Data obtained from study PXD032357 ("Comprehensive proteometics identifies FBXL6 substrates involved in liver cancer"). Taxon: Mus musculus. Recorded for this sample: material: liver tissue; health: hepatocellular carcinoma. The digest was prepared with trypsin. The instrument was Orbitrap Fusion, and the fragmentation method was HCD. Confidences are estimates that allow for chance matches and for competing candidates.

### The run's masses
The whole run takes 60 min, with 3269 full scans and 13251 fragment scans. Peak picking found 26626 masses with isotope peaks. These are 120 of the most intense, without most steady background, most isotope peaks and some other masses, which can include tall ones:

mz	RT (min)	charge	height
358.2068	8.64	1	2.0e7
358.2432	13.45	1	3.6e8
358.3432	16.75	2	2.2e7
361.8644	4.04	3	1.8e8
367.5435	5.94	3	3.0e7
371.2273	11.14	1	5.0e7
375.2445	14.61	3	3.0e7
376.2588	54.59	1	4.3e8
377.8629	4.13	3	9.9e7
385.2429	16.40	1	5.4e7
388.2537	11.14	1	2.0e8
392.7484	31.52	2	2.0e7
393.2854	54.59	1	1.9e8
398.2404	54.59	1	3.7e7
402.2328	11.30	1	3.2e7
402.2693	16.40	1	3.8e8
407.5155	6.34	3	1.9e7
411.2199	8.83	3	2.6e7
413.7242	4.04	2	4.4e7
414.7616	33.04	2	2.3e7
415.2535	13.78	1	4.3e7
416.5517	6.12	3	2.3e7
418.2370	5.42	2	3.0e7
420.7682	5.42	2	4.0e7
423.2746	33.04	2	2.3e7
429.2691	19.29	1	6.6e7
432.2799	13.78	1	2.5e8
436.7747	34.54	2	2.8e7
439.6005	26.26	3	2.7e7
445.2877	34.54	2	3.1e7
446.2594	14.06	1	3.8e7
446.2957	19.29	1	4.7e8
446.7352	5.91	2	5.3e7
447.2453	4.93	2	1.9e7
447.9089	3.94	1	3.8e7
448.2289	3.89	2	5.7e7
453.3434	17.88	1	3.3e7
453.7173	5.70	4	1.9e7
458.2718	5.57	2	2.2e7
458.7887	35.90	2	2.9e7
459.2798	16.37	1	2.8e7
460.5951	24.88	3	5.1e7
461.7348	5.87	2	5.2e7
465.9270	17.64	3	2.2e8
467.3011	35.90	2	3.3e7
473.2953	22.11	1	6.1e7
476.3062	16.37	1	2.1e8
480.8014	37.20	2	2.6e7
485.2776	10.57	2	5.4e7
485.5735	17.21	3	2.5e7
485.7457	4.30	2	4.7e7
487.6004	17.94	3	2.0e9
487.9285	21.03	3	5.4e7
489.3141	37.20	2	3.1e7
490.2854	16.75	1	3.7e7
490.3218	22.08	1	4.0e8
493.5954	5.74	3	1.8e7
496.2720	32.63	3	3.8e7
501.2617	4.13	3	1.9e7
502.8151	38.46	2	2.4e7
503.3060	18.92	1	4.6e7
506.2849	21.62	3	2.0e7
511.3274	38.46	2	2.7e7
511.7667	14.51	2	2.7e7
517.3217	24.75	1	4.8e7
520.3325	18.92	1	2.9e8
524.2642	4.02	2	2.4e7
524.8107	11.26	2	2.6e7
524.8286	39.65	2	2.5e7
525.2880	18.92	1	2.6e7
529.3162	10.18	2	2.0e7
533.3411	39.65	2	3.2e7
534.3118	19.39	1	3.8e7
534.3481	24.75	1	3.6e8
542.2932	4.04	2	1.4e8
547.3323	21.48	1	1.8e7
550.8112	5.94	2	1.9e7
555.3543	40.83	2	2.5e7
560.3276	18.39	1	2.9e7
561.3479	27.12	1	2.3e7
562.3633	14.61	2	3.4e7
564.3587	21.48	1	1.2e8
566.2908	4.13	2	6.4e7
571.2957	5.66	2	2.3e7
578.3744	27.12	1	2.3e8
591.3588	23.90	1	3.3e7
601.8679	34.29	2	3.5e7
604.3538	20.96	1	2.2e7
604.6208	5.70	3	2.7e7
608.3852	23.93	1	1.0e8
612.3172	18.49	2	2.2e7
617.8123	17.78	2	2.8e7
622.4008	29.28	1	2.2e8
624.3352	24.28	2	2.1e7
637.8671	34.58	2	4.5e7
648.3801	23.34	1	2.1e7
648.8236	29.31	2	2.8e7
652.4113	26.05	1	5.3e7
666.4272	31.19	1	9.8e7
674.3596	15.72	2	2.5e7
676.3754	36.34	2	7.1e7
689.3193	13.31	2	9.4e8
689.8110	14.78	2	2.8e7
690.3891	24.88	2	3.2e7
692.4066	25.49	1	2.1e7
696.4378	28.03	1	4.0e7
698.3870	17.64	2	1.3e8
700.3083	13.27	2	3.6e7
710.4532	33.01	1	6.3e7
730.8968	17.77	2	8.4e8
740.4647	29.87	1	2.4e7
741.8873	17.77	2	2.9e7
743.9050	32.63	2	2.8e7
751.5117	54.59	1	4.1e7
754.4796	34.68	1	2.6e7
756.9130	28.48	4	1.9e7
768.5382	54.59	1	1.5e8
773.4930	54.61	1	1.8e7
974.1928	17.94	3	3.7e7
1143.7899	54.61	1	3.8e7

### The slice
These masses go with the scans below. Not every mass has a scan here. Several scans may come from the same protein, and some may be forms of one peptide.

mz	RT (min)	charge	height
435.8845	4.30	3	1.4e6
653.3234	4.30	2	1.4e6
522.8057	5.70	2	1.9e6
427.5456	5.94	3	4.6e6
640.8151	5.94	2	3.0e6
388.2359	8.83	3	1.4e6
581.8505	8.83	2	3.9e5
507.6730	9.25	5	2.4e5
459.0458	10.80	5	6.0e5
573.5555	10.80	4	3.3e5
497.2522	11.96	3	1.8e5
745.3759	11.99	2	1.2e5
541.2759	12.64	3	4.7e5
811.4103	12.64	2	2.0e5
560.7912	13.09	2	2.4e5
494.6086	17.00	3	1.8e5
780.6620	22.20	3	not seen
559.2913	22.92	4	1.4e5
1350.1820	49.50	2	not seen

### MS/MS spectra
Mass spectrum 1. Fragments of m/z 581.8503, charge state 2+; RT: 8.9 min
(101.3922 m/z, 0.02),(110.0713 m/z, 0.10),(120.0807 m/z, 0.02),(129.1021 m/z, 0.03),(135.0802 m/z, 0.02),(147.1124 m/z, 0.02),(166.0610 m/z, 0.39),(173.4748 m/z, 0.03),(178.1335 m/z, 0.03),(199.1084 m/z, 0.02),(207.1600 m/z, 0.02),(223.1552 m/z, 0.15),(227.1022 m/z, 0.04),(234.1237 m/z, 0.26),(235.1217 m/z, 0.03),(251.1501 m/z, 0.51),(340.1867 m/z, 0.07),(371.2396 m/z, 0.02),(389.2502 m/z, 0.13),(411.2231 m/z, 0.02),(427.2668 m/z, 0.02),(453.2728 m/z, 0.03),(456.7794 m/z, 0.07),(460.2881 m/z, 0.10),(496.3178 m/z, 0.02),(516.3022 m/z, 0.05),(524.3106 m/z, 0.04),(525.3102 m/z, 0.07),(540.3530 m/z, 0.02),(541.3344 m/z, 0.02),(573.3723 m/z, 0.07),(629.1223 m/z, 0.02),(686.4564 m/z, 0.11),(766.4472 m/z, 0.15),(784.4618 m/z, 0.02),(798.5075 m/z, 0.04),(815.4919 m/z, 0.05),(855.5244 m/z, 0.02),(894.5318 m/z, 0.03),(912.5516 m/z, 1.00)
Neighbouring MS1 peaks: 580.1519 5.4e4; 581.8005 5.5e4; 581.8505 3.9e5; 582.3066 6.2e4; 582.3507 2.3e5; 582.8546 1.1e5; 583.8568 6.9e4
Fragment annotation: 147.11 -> y1, 389.25 -> y2, 460.29 -> y3, 573.37 -> y4, 686.46 -> y5, 815.49 -> y6, 912.55 -> y7, 456.78 -> y7(2+), 525.31 -> y8(2+), 251.15 -> b2, 129.10 -> y1-H2O, 371.24 -> y2-H2O, 516.30 -> y8-H2O(2+), 223.16 -> a2, 199.11 -> internal-PE-CO, 227.10 -> internal-PE, 340.19 -> internal-PEL, 427.27 -> internal-LAK(gg), 453.27 -> internal-PELL, 524.31 -> internal-PELLA, 540.35 -> internal-LLAK(gg), 766.45 -> internal-PELLAK(gg), 110.07 -> imm(H)
What it could be:
- IHPELLAK(gg)K, very high
Protein: Core histone macro-H2A.1 (Macroh2a1, Q9QZQ8) (or a close relative)

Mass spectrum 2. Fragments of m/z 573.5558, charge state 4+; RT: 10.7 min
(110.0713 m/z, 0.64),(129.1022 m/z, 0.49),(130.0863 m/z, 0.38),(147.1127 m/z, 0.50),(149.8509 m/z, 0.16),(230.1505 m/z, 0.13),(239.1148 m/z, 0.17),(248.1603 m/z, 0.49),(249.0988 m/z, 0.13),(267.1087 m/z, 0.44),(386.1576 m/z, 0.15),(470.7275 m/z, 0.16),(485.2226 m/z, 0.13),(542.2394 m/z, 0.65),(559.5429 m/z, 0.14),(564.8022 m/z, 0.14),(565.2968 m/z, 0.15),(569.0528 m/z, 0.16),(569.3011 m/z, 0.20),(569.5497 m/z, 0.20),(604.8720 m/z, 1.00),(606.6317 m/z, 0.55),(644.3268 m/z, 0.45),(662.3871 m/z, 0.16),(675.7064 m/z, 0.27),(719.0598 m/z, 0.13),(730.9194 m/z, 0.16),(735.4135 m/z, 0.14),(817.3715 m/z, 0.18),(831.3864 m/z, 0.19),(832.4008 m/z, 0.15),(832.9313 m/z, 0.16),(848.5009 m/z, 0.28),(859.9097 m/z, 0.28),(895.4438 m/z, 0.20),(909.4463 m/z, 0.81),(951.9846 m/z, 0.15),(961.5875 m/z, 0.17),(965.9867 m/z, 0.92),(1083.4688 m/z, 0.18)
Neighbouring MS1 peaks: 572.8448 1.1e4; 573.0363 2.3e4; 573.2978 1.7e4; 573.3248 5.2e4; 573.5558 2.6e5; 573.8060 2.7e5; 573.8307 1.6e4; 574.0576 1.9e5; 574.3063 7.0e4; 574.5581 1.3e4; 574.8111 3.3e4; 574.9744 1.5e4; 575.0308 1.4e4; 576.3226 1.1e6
Fragment annotation: 147.11 -> y1, 248.16 -> y2, 604.87 -> y11(2+), 662.39 -> y12(2+), 730.92 -> y13(2+), 675.71 -> y17(3+), 267.11 -> b2, 831.39 -> b6, 1083.47 -> b8, 542.24 -> b8(2+), 859.91 -> b14(2+), 909.45 -> b15(2+), 606.63 -> b15(3+), 965.99 -> b16(2+), 644.33 -> b16(3+), 129.10 -> y1-H2O, 130.09 -> y1-NH3, 230.15 -> y2-H2O, 249.10 -> b2-H2O, 386.16 -> b3-H2O, 239.11 -> a2, 569.05 -> prec-H2O(4+), 569.30 -> prec-NH3(4+), 110.07 -> imm(H), 569.55 -> prec-NH3(4+) M+1
What it could be:
- HEHK(gg)GQHDPDRPIGVLLTK, very high
Protein: Tight junction protein 2 (Tjp2, Q9Z0U1)

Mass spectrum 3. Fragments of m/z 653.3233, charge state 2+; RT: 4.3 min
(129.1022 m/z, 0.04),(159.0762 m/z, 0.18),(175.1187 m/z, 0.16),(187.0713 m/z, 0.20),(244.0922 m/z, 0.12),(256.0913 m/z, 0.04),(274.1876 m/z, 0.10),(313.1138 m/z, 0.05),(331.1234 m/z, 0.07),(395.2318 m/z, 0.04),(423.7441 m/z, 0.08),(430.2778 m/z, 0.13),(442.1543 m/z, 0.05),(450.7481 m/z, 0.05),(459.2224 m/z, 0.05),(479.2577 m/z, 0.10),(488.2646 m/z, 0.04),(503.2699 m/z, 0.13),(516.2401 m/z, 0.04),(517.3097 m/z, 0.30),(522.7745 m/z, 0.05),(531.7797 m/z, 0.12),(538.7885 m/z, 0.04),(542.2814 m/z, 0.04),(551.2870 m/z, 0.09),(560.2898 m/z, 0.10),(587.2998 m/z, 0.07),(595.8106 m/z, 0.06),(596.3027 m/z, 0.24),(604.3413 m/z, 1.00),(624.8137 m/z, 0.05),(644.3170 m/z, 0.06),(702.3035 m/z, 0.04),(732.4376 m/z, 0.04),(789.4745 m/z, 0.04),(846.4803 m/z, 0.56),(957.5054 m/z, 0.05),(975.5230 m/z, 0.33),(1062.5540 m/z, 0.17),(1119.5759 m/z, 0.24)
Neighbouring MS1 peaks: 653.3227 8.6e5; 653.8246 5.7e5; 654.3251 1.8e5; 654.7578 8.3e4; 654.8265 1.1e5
Fragment annotation: 175.12 -> y1, 274.19 -> y2, 430.28 -> y4, 517.31 -> y5, 604.34 -> y6, 846.48 -> y7, 423.74 -> y7(2+), 975.52 -> y8, 488.26 -> y8(2+), 1062.55 -> y9, 531.78 -> y9(2+), 1119.58 -> y10, 560.29 -> y10(2+), 595.81 -> y11(2+), 187.07 -> b2, 244.09 -> b3, 331.12 -> b4, 702.30 -> b6, 957.51 -> y8-H2O, 479.26 -> y8-H2O(2+), 522.77 -> y9-H2O(2+), 551.29 -> y10-H2O(2+), 587.30 -> y11-NH3(2+), 313.11 -> b4-H2O, 442.15 -> b5-H2O, 159.08 -> a2, 644.32 -> prec-H2O(2+), 459.22 -> internal-SEK(gg), 516.24 -> internal-GSEK(gg)
What it could be:
- DAGSEK(gg)SSGVVR, very high
Protein: Tight junction protein 2 (Tjp2, Q9Z0U1)

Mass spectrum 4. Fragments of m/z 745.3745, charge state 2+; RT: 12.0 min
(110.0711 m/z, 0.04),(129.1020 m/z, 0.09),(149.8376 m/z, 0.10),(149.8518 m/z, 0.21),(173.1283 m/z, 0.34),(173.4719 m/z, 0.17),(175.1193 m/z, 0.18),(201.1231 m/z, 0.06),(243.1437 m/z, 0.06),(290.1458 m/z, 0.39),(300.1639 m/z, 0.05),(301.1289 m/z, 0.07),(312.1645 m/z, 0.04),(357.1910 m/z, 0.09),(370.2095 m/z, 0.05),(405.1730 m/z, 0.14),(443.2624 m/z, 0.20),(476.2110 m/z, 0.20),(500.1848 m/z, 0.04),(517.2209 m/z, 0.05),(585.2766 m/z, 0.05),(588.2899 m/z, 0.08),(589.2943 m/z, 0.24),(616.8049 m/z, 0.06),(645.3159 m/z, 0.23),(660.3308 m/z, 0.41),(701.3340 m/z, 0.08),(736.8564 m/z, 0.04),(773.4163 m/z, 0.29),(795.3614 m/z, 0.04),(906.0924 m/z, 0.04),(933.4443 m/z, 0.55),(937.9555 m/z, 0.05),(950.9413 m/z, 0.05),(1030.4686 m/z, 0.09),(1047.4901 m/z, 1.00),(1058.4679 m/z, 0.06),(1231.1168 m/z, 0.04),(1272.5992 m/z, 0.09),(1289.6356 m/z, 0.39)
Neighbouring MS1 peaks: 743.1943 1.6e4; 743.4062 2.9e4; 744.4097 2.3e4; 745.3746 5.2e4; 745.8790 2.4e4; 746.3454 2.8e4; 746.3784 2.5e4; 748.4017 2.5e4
Fragment annotation: 175.12 -> y1, 290.15 -> y2, 405.17 -> y3, 476.21 -> y4, 589.29 -> y5, 660.33 -> y6, 773.42 -> y7, 933.44 -> y8, 1047.49 -> y9, 1289.64 -> y10, 645.32 -> y10(2+), 201.12 -> b2, 443.26 -> b3, 1030.47 -> y9-NH3, 1272.60 -> y10-NH3, 173.13 -> a2, 736.86 -> prec-NH3(2+), 357.19 -> internal-K(gg)N, 517.22 -> internal-K(gg)NC(cam)
What it could be:
- TVK(gg)NC(cam)LALADDR, very high
Protein: Core histone macro-H2A.1 (Macroh2a1, Q9QZQ8)

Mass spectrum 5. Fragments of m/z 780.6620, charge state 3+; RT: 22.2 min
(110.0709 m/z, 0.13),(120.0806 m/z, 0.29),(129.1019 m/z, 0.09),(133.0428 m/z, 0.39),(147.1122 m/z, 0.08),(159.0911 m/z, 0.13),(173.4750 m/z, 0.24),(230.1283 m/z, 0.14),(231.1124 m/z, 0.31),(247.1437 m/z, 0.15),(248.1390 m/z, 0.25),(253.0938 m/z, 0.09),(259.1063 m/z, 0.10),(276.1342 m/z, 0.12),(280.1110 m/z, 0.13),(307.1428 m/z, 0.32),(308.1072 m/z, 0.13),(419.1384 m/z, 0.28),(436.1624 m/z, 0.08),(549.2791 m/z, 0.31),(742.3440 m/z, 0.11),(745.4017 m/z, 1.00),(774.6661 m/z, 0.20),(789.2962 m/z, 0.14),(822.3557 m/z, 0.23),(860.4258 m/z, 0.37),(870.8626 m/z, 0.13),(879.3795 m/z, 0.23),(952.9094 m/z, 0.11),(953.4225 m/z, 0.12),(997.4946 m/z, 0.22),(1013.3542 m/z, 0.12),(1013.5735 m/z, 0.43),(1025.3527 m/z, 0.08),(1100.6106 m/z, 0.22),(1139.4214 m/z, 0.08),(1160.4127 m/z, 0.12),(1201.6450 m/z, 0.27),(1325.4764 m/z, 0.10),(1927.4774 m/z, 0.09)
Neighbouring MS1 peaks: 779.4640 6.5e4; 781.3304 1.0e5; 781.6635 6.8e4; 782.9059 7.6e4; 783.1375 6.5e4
Fragment annotation: 147.11 -> y1, 307.14 -> y2, 549.28 -> y3, 745.40 -> y5, 860.43 -> y6, 997.49 -> y7, 742.34 -> y11(2+), 822.36 -> y12(2+), 879.38 -> y13(2+), 952.91 -> y14(2+), 276.13 -> b2, 436.16 -> b3, 129.10 -> y1-H2O, 870.86 -> y13-NH3(2+), 259.11 -> b2-NH3, 419.14 -> b3-NH3, 1025.35 -> b8-H2O, 1325.48 -> b10-H2O, 789.30 -> b12-H2O(2+), 248.14 -> a2, 774.67 -> prec-H2O(3+), 253.09 -> internal-HD, 280.11 -> internal-FC(cam)-CO, 308.11 -> internal-FC(cam), 110.07 -> imm(H), 120.08 -> imm(F), 133.04 -> imm(C(cam)), 159.09 -> imm(W)
What it could be:
- QFC(cam)FNC(cam)GENWHDPVK(gg)C(cam)K, very high
Protein: E3 ubiquitin-protein ligase ARIH1 (Arih1, Q9Z1K5)

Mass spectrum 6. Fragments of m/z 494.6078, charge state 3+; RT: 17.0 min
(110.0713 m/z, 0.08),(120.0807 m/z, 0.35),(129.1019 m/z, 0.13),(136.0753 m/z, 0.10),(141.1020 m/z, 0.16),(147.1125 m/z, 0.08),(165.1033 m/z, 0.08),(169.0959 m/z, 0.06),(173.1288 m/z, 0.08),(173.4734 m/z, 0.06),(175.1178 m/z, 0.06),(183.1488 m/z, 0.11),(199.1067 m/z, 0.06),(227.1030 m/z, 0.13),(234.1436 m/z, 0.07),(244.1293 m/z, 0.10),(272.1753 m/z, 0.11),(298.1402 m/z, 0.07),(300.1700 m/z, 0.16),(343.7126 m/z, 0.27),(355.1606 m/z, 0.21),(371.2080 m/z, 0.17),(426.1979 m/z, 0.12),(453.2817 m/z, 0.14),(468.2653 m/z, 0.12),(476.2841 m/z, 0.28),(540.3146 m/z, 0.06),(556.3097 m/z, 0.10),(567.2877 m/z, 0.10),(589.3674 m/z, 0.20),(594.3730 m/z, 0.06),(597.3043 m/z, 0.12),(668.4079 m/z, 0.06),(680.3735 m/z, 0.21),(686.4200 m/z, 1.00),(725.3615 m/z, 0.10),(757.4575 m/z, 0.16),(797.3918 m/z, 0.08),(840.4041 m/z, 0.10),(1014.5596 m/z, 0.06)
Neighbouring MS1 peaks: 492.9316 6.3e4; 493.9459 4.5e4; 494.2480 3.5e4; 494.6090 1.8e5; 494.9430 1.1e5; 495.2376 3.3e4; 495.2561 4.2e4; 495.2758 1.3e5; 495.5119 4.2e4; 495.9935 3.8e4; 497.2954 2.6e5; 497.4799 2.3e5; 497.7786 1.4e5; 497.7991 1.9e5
Fragment annotation: 147.11 -> y1, 234.14 -> y2, 476.28 -> y3, 589.37 -> y4, 686.42 -> y5, 343.71 -> y5(2+), 757.46 -> y6, 1014.56 -> y8, 556.31 -> y9(2+), 300.17 -> b2, 371.21 -> b3, 468.27 -> b4, 597.30 -> b5, 725.36 -> b6, 129.10 -> y1-H2O, 668.41 -> y5-H2O, 272.18 -> a2, 141.10 -> internal-AP-CO, 169.10 -> internal-AP, 199.11 -> internal-PE-CO, 227.10 -> internal-PE, 298.14 -> internal-APE, 355.16 -> internal-PEQ, 426.20 -> internal-APEQ, 453.28 -> internal-PLK(gg), 540.31 -> internal-PLK(gg)S
What it could be:
- LWAPEQAPLK(gg)SK, very high
Protein: Destrin (Dstn, Q9R0P5)

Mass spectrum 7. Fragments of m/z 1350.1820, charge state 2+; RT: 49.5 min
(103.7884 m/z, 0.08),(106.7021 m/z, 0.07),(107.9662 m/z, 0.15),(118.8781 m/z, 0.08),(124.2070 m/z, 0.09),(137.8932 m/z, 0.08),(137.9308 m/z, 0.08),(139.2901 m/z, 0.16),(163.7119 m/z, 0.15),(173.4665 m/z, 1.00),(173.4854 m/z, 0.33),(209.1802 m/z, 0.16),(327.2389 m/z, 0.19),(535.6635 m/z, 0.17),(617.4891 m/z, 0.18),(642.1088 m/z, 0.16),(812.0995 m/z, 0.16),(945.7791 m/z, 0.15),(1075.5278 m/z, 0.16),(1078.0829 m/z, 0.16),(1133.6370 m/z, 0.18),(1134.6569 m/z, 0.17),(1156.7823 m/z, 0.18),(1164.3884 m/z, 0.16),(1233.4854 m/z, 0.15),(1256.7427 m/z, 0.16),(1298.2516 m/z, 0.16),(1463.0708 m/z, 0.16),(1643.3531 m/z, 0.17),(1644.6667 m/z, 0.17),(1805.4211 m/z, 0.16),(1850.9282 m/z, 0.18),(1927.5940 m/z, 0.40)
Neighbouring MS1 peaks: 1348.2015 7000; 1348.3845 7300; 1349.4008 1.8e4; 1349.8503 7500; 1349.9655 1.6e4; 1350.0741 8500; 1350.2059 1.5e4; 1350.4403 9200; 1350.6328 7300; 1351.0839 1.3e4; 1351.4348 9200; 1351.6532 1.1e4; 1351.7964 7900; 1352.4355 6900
Fragment annotation: none made
What it could be: unidentified

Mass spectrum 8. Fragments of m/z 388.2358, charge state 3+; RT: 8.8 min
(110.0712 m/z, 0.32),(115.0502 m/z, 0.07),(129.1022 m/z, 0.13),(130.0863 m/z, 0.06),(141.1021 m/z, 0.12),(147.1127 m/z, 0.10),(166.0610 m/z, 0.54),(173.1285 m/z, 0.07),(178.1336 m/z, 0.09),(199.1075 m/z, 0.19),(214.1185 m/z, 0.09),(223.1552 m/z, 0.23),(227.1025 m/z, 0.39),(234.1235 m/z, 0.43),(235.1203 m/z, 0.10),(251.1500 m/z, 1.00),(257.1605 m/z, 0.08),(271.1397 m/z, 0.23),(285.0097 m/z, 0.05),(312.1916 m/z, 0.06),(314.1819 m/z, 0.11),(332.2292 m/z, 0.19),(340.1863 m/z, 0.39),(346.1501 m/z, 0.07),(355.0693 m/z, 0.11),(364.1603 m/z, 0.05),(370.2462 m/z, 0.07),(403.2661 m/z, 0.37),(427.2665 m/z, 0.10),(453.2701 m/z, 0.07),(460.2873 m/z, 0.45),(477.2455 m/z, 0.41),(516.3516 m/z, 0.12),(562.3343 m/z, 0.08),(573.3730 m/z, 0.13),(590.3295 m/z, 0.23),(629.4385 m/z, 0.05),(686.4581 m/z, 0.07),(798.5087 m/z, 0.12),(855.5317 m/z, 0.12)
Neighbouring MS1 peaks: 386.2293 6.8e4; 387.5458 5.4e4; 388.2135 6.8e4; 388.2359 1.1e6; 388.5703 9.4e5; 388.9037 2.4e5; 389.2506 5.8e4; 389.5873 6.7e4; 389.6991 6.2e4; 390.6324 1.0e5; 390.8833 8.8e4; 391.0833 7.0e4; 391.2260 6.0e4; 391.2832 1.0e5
The same neutral mass as scan 1, in a different charge state and at about the same time. Shared peaks include that scan's b2, y1, y3, y4 and y5.
Fragment annotation: 147.11 -> y1, 460.29 -> y3, 573.37 -> y4, 686.46 -> y5, 251.15 -> b2, 477.25 -> b4, 590.33 -> b5, 129.10 -> y1-H2O, 130.09 -> y1-NH3, 223.16 -> a2, 562.33 -> a5, 340.19 -> internal-PEL, 346.15 -> internal-HPE-H2O, 364.16 -> internal-HPE, 427.27 -> internal-LAK(gg), 453.27 -> internal-PELL, 110.07 -> imm(H)
What it could be:
- IHPELLAK(gg)K, very high
Protein: Core histone macro-H2A.1 (Macroh2a1, Q9QZQ8) (or a close relative)

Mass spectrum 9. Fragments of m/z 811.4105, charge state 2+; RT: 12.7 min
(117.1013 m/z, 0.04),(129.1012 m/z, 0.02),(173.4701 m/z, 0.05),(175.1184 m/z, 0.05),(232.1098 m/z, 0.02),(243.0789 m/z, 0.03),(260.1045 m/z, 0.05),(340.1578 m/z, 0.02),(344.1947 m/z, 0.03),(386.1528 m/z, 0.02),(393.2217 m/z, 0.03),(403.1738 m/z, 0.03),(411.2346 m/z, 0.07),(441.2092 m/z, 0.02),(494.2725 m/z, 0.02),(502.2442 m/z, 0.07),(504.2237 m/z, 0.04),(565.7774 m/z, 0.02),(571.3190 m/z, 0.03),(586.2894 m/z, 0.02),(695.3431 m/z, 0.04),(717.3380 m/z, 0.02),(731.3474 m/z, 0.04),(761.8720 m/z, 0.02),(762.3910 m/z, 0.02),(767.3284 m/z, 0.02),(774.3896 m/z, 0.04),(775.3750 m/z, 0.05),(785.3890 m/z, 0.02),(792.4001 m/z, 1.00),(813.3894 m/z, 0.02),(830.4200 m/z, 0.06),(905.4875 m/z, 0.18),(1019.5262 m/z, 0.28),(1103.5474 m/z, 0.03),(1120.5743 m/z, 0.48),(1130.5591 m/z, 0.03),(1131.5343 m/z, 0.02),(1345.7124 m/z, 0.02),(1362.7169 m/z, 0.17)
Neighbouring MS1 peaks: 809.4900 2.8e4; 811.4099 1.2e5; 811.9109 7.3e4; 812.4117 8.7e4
Fragment annotation: 175.12 -> y1, 393.22 -> y3, 494.27 -> y4, 695.34 -> y6, 792.40 -> y7, 905.49 -> y8, 1019.53 -> y9, 1120.57 -> y10, 1362.72 -> y11, 761.87 -> y12(2+), 260.10 -> b2, 502.24 -> b3, 717.34 -> b5, 830.42 -> b6, 774.39 -> y7-H2O, 775.38 -> y7-NH3, 1103.55 -> y10-NH3, 1345.71 -> y11-NH3, 813.39 -> b6-NH3, 232.11 -> a2, 344.19 -> internal-K(gg)T, 403.17 -> internal-C(cam)K(gg), 504.22 -> internal-C(cam)K(gg)T, 571.32 -> internal-K(gg)TNL
What it could be:
- VC(cam)K(gg)TNLPSNTAFR, very high
Protein: Aldehyde oxidase 3 (Aox3, G3X982)

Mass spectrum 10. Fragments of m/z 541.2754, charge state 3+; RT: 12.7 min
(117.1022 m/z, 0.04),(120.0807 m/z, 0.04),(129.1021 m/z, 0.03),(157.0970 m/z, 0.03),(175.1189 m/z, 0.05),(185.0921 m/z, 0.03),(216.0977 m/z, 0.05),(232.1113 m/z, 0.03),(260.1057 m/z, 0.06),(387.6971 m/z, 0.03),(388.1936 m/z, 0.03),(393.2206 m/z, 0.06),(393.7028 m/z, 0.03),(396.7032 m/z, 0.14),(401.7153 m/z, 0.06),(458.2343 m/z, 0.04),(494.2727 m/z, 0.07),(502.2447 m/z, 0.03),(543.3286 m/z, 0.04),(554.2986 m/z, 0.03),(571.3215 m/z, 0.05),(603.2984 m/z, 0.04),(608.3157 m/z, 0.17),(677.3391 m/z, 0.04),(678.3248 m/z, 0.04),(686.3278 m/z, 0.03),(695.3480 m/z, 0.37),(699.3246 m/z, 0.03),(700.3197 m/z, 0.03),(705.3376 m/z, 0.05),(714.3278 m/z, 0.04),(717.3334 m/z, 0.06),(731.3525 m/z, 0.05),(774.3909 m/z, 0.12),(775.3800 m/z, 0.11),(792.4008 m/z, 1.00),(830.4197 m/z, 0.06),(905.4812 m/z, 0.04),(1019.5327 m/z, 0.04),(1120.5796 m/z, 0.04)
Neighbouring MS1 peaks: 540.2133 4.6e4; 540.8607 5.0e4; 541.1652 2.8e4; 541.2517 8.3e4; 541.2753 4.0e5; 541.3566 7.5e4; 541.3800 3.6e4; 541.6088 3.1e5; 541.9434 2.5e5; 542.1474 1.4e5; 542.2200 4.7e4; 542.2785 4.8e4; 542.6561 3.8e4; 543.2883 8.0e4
The same neutral mass as scan 9, in a different charge state and at about the same time. The peaks in common include that scan's y1, y3, y4, y6, y7, y8, y9 and y10.
Fragment annotation: 175.12 -> y1, 393.22 -> y3, 494.27 -> y4, 608.32 -> y5, 695.35 -> y6, 792.40 -> y7, 396.70 -> y7(2+), 905.48 -> y8, 1019.53 -> y9, 1120.58 -> y10, 260.11 -> b2, 502.24 -> b3, 603.30 -> b4, 717.33 -> b5, 830.42 -> b6, 677.34 -> y6-H2O, 678.32 -> y6-NH3, 774.39 -> y7-H2O, 775.38 -> y7-NH3, 387.70 -> y7-H2O(2+), 388.19 -> y7-NH3(2+), 699.32 -> b5-H2O, 232.11 -> a2, 157.10 -> internal-PS-CO, 185.09 -> internal-PS, 216.10 -> internal-TN, 458.23 -> internal-K(gg)TN, 571.32 -> internal-K(gg)TNL, 120.08 -> imm(F)
What it could be:
- VC(cam)K(gg)TNLPSNTAFR, very high
Protein: Aldehyde oxidase 3 (Aox3, G3X982)

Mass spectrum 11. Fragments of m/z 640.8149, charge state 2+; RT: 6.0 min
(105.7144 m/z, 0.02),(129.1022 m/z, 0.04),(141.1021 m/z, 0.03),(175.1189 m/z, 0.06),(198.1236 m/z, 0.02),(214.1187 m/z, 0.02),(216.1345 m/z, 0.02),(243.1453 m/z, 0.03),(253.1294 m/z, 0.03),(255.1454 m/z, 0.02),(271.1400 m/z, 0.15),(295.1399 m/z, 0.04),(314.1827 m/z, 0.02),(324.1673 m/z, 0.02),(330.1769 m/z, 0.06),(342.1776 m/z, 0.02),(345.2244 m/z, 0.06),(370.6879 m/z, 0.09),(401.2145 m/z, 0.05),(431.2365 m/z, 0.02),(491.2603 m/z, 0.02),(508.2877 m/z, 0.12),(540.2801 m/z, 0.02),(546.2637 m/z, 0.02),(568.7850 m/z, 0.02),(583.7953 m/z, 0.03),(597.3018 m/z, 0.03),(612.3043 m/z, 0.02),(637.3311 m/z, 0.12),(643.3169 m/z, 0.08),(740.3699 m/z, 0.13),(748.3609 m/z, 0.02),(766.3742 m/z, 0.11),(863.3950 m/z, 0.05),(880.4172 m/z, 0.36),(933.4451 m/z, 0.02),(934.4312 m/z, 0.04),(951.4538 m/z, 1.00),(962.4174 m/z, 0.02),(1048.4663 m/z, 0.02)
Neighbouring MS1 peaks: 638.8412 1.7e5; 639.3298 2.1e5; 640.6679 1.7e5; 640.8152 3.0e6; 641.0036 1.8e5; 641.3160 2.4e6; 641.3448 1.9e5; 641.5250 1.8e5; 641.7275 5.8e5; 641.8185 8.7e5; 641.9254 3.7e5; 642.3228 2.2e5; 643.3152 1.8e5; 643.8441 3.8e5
Fragment annotation: 175.12 -> y1, 345.22 -> y3, 508.29 -> y4, 637.33 -> y5, 766.37 -> y6, 880.42 -> y7, 951.45 -> y8, 597.30 -> y9(2+), 330.18 -> b2, 401.21 -> b3, 491.26 -> y4-NH3, 748.36 -> y6-H2O, 863.40 -> y7-NH3, 933.45 -> y8-H2O, 934.43 -> y8-NH3, 314.18 -> internal-K(gg)A
What it could be:
- SK(gg)ANEEYGLR, very high
Protein: Tight junction protein 2 (Tjp2, Q9Z0U1)

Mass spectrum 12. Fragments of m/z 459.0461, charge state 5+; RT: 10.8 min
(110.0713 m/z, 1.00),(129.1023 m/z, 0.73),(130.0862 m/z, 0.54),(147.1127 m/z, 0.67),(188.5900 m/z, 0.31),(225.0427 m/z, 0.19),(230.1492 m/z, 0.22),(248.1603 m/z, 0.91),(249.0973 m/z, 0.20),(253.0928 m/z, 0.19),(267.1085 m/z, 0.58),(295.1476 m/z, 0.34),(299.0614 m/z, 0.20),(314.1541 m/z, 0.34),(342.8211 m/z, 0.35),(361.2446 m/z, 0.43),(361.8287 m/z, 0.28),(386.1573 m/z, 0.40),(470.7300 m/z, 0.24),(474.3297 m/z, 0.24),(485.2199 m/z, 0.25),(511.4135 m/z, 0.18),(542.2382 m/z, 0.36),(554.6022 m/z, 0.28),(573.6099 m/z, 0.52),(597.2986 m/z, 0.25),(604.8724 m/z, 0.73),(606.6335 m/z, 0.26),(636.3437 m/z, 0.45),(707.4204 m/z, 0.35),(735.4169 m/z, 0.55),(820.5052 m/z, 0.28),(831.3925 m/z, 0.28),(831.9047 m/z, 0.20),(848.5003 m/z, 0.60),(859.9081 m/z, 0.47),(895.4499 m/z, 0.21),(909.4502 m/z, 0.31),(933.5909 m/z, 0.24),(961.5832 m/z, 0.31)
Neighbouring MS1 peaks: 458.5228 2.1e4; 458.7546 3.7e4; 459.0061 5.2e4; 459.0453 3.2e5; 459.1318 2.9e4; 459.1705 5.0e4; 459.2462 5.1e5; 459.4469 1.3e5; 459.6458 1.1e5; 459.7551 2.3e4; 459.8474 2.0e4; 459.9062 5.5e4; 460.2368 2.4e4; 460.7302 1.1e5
Same neutral mass as scan 2, at another charge and at about the same time. Shared peaks include scan 2's b6, b8(2+), b14(2+), b15(2+), b15(3+), y1, y2 and y11(2+).
Fragment annotation: 147.11 -> y1, 248.16 -> y2, 361.24 -> y3, 474.33 -> y4, 604.87 -> y11(2+), 267.11 -> b2, 831.39 -> b6, 542.24 -> b8(2+), 361.83 -> b8(3+), 554.60 -> b13(3+), 859.91 -> b14(2+), 573.61 -> b14(3+), 909.45 -> b15(2+), 606.63 -> b15(3+), 129.10 -> y1-H2O, 130.09 -> y1-NH3, 230.15 -> y2-H2O, 249.10 -> b2-H2O, 386.16 -> b3-H2O, 253.09 -> internal-HD, 636.34 -> internal-PDRPIG, 110.07 -> imm(H)
What it could be:
- HEHK(gg)GQHDPDRPIGVLLTK, very high
Protein: Tight junction protein 2 (Tjp2, Q9Z0U1)

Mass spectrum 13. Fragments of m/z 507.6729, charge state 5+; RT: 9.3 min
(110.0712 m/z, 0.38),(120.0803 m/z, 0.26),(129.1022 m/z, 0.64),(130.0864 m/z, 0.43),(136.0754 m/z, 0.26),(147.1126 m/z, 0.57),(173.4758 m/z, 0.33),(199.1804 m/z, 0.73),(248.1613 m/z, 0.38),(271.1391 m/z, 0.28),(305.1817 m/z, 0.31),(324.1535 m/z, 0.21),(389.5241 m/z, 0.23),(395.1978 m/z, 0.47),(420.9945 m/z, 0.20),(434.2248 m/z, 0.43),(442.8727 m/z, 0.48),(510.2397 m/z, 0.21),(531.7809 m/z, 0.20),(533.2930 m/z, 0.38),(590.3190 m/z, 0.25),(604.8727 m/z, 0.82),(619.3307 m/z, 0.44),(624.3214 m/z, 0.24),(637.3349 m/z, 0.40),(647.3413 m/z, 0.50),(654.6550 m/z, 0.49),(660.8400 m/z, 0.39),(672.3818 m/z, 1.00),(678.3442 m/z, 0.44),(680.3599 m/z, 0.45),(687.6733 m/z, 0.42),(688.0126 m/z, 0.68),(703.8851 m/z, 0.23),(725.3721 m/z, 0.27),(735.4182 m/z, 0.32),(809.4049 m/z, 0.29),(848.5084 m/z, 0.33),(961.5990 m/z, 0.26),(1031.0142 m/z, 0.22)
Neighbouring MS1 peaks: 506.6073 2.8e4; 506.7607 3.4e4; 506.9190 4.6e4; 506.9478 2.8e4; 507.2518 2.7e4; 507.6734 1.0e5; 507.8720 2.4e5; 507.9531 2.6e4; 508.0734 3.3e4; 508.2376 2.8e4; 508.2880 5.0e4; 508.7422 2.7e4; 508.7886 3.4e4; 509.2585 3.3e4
Compared with scan 12, this peptide measures about 243.13 Da heavier. Recurring here: that scan's y1, y2 and y11(2+). Moved by the same mass, divided by the ion's charge: that scan's b2 to 510.24 (b4 here), b8(3+) to 442.87 (b10(3+) here), b14(3+) to 654.66 (b16(3+) here), b15(2+) to 1031.01 (b17(2+) here), b15(3+) to 687.67 (b17(3+) here).
Fragment annotation: 147.11 -> y1, 248.16 -> y2, 604.87 -> y11(2+), 510.24 -> b4, 324.15 -> b5(2+), 442.87 -> b10(3+), 654.66 -> b16(3+), 1031.01 -> b17(2+), 687.67 -> b17(3+), 725.37 -> b18(3+), 129.10 -> y1-H2O, 130.09 -> y1-NH3, 110.07 -> imm(H), 688.01 -> b17(3+) M+1
What it could be:
- SRHEHK(gg)GQHDPDRPIGVLLTK, high
Protein: Tight junction protein 2 (Tjp2, Q9Z0U1)

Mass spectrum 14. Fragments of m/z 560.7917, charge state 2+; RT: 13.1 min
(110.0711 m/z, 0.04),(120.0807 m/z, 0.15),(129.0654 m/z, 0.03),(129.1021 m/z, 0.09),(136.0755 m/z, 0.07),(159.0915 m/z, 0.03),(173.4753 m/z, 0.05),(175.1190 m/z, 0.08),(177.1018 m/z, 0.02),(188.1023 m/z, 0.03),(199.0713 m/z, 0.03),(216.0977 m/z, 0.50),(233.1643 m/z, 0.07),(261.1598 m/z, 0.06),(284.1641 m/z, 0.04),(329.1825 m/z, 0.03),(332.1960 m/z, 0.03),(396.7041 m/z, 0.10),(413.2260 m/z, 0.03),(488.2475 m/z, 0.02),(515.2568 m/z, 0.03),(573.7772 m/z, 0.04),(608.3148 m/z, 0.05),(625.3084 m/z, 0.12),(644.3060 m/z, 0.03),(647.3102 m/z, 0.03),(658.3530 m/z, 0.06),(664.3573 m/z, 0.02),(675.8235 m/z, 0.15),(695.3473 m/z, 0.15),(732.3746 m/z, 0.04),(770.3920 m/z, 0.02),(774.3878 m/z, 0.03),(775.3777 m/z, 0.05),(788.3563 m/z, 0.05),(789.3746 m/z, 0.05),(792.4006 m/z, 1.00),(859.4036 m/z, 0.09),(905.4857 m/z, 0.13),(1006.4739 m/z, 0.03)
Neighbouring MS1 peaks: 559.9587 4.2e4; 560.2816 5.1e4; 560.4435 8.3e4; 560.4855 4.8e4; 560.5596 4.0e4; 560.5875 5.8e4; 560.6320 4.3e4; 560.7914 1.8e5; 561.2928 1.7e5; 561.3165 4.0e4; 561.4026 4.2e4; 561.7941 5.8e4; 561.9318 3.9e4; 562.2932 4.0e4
Compared with scan 10, this peptide measures about 501.24 Da lighter. The peaks in common include scan 10's y1, y5, y6, y7, y7(2+) and y8. Shifted by that mass: scan 10's b5 to 216.10 (b2 here), b6 to 329.18 (b3 here).
Fragment annotation: 175.12 -> y1, 608.31 -> y5, 695.35 -> y6, 792.40 -> y7, 396.70 -> y7(2+), 905.49 -> y8, 216.10 -> b2, 329.18 -> b3, 774.39 -> y7-H2O, 775.38 -> y7-NH3, 199.07 -> b2-NH3, 188.10 -> a2, 120.08 -> imm(F)
What it could be:
- TNLPSNTAFR, very high
Protein: Aldehyde oxidase 3 (Aox3, G3X982) (or a close relative)
Likely co-fragmented peptide: LFAYPDTHR (2+, m/z 560.28): 261.16 -> b2, 332.20 -> b3, 413.23 -> y3, 625.31 -> y5, 859.40 -> y7, 1006.47 -> y8

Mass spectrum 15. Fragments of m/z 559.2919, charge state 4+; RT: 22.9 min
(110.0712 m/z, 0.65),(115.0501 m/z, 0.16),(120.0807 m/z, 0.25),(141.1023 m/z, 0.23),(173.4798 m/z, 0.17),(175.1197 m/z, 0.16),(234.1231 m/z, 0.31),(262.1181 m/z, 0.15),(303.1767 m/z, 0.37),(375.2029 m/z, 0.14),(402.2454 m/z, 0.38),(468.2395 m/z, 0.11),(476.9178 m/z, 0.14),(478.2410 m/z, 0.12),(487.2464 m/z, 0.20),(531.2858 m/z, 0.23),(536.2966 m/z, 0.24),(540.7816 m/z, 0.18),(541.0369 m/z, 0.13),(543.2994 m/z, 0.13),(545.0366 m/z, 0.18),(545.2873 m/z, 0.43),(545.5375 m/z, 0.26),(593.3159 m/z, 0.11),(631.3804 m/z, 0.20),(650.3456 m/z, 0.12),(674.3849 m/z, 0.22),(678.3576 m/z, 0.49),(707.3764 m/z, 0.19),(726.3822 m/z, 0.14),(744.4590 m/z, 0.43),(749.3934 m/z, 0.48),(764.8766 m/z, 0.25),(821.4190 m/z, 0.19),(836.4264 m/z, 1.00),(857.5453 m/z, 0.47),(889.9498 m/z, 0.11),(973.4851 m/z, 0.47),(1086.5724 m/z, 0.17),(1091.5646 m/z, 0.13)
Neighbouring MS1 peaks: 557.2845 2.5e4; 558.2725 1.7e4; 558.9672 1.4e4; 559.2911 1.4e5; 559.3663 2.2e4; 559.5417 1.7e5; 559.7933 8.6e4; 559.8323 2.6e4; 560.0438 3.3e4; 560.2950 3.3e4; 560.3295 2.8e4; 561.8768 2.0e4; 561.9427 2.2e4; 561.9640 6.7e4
Fragment annotation: 175.12 -> y1, 303.18 -> y3, 402.25 -> y4, 531.29 -> y5, 678.36 -> y6, 749.39 -> y7, 375.20 -> y7(2+), 836.43 -> y8, 973.49 -> y9, 487.25 -> y9(2+), 1086.57 -> y10, 650.35 -> y12(2+), 764.88 -> y14(2+), 821.42 -> y15(2+), 889.95 -> y16(2+), 593.32 -> b4, 468.24 -> b7(2+), 478.24 -> y9-H2O(2+), 110.07 -> imm(H), 120.08 -> imm(F)
What it could be:
- K(gg)NVHINDNVLHSAFEVGAR, very high
Protein: GDP-L-fucose synthase (Gfus, P23591)

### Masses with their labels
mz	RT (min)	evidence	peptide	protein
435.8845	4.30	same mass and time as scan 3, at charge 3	DAGSEK(gg)SSGVVR	Tjp2
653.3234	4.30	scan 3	DAGSEK(gg)SSGVVR	Tjp2
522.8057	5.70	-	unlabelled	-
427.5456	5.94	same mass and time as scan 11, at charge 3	SK(gg)ANEEYGLR	Tjp2
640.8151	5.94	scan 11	SK(gg)ANEEYGLR	Tjp2
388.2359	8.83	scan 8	IHPELLAK(gg)K	Macroh2a1 (or a close relative)
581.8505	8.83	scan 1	IHPELLAK(gg)K	Macroh2a1 (or a close relative)
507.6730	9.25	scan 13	SRHEHK(gg)GQHDPDRPIGVLLTK	Tjp2
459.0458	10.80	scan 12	HEHK(gg)GQHDPDRPIGVLLTK	Tjp2
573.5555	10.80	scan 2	HEHK(gg)GQHDPDRPIGVLLTK	Tjp2
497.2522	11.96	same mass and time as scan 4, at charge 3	TVK(gg)NC(cam)LALADDR	Macroh2a1
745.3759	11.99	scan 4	TVK(gg)NC(cam)LALADDR	Macroh2a1
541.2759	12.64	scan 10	VC(cam)K(gg)TNLPSNTAFR	Aox3
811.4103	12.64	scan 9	VC(cam)K(gg)TNLPSNTAFR	Aox3
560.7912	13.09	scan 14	TNLPSNTAFR	Aox3 (or a close relative)
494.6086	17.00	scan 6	LWAPEQAPLK(gg)SK	Dstn
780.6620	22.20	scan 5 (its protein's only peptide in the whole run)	QFC(cam)FNC(cam)GENWHDPVK(gg)C(cam)K	Arih1 (rests on one peptide)
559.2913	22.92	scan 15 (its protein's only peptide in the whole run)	K(gg)NVHINDNVLHSAFEVGAR	Gfus (rests on one peptide)
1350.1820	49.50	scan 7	unlabelled	-

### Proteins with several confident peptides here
- Scans 1, 4 and 8: 2 peptides of Core histone macro-H2A.1 (Macroh2a1, Q9QZQ8). These scans cover residues 109-117 and 290-301 of its 369 residues. 1 of the peptides could also come from a close relative.
- Scans 2, 3, 11, 12 and 13: 4 peptides of Tight junction protein 2 (Tjp2, Q9Z0U1). These scans cover residues 272-302 and 746-757 of its 1167 residues.
- Scans 9, 10 and 14: 2 peptides of Aldehyde oxidase 3 (Aox3, G3X982). These scans cover residues 905-917 of its 1335 residues. 1 of the peptides could also come from a close relative.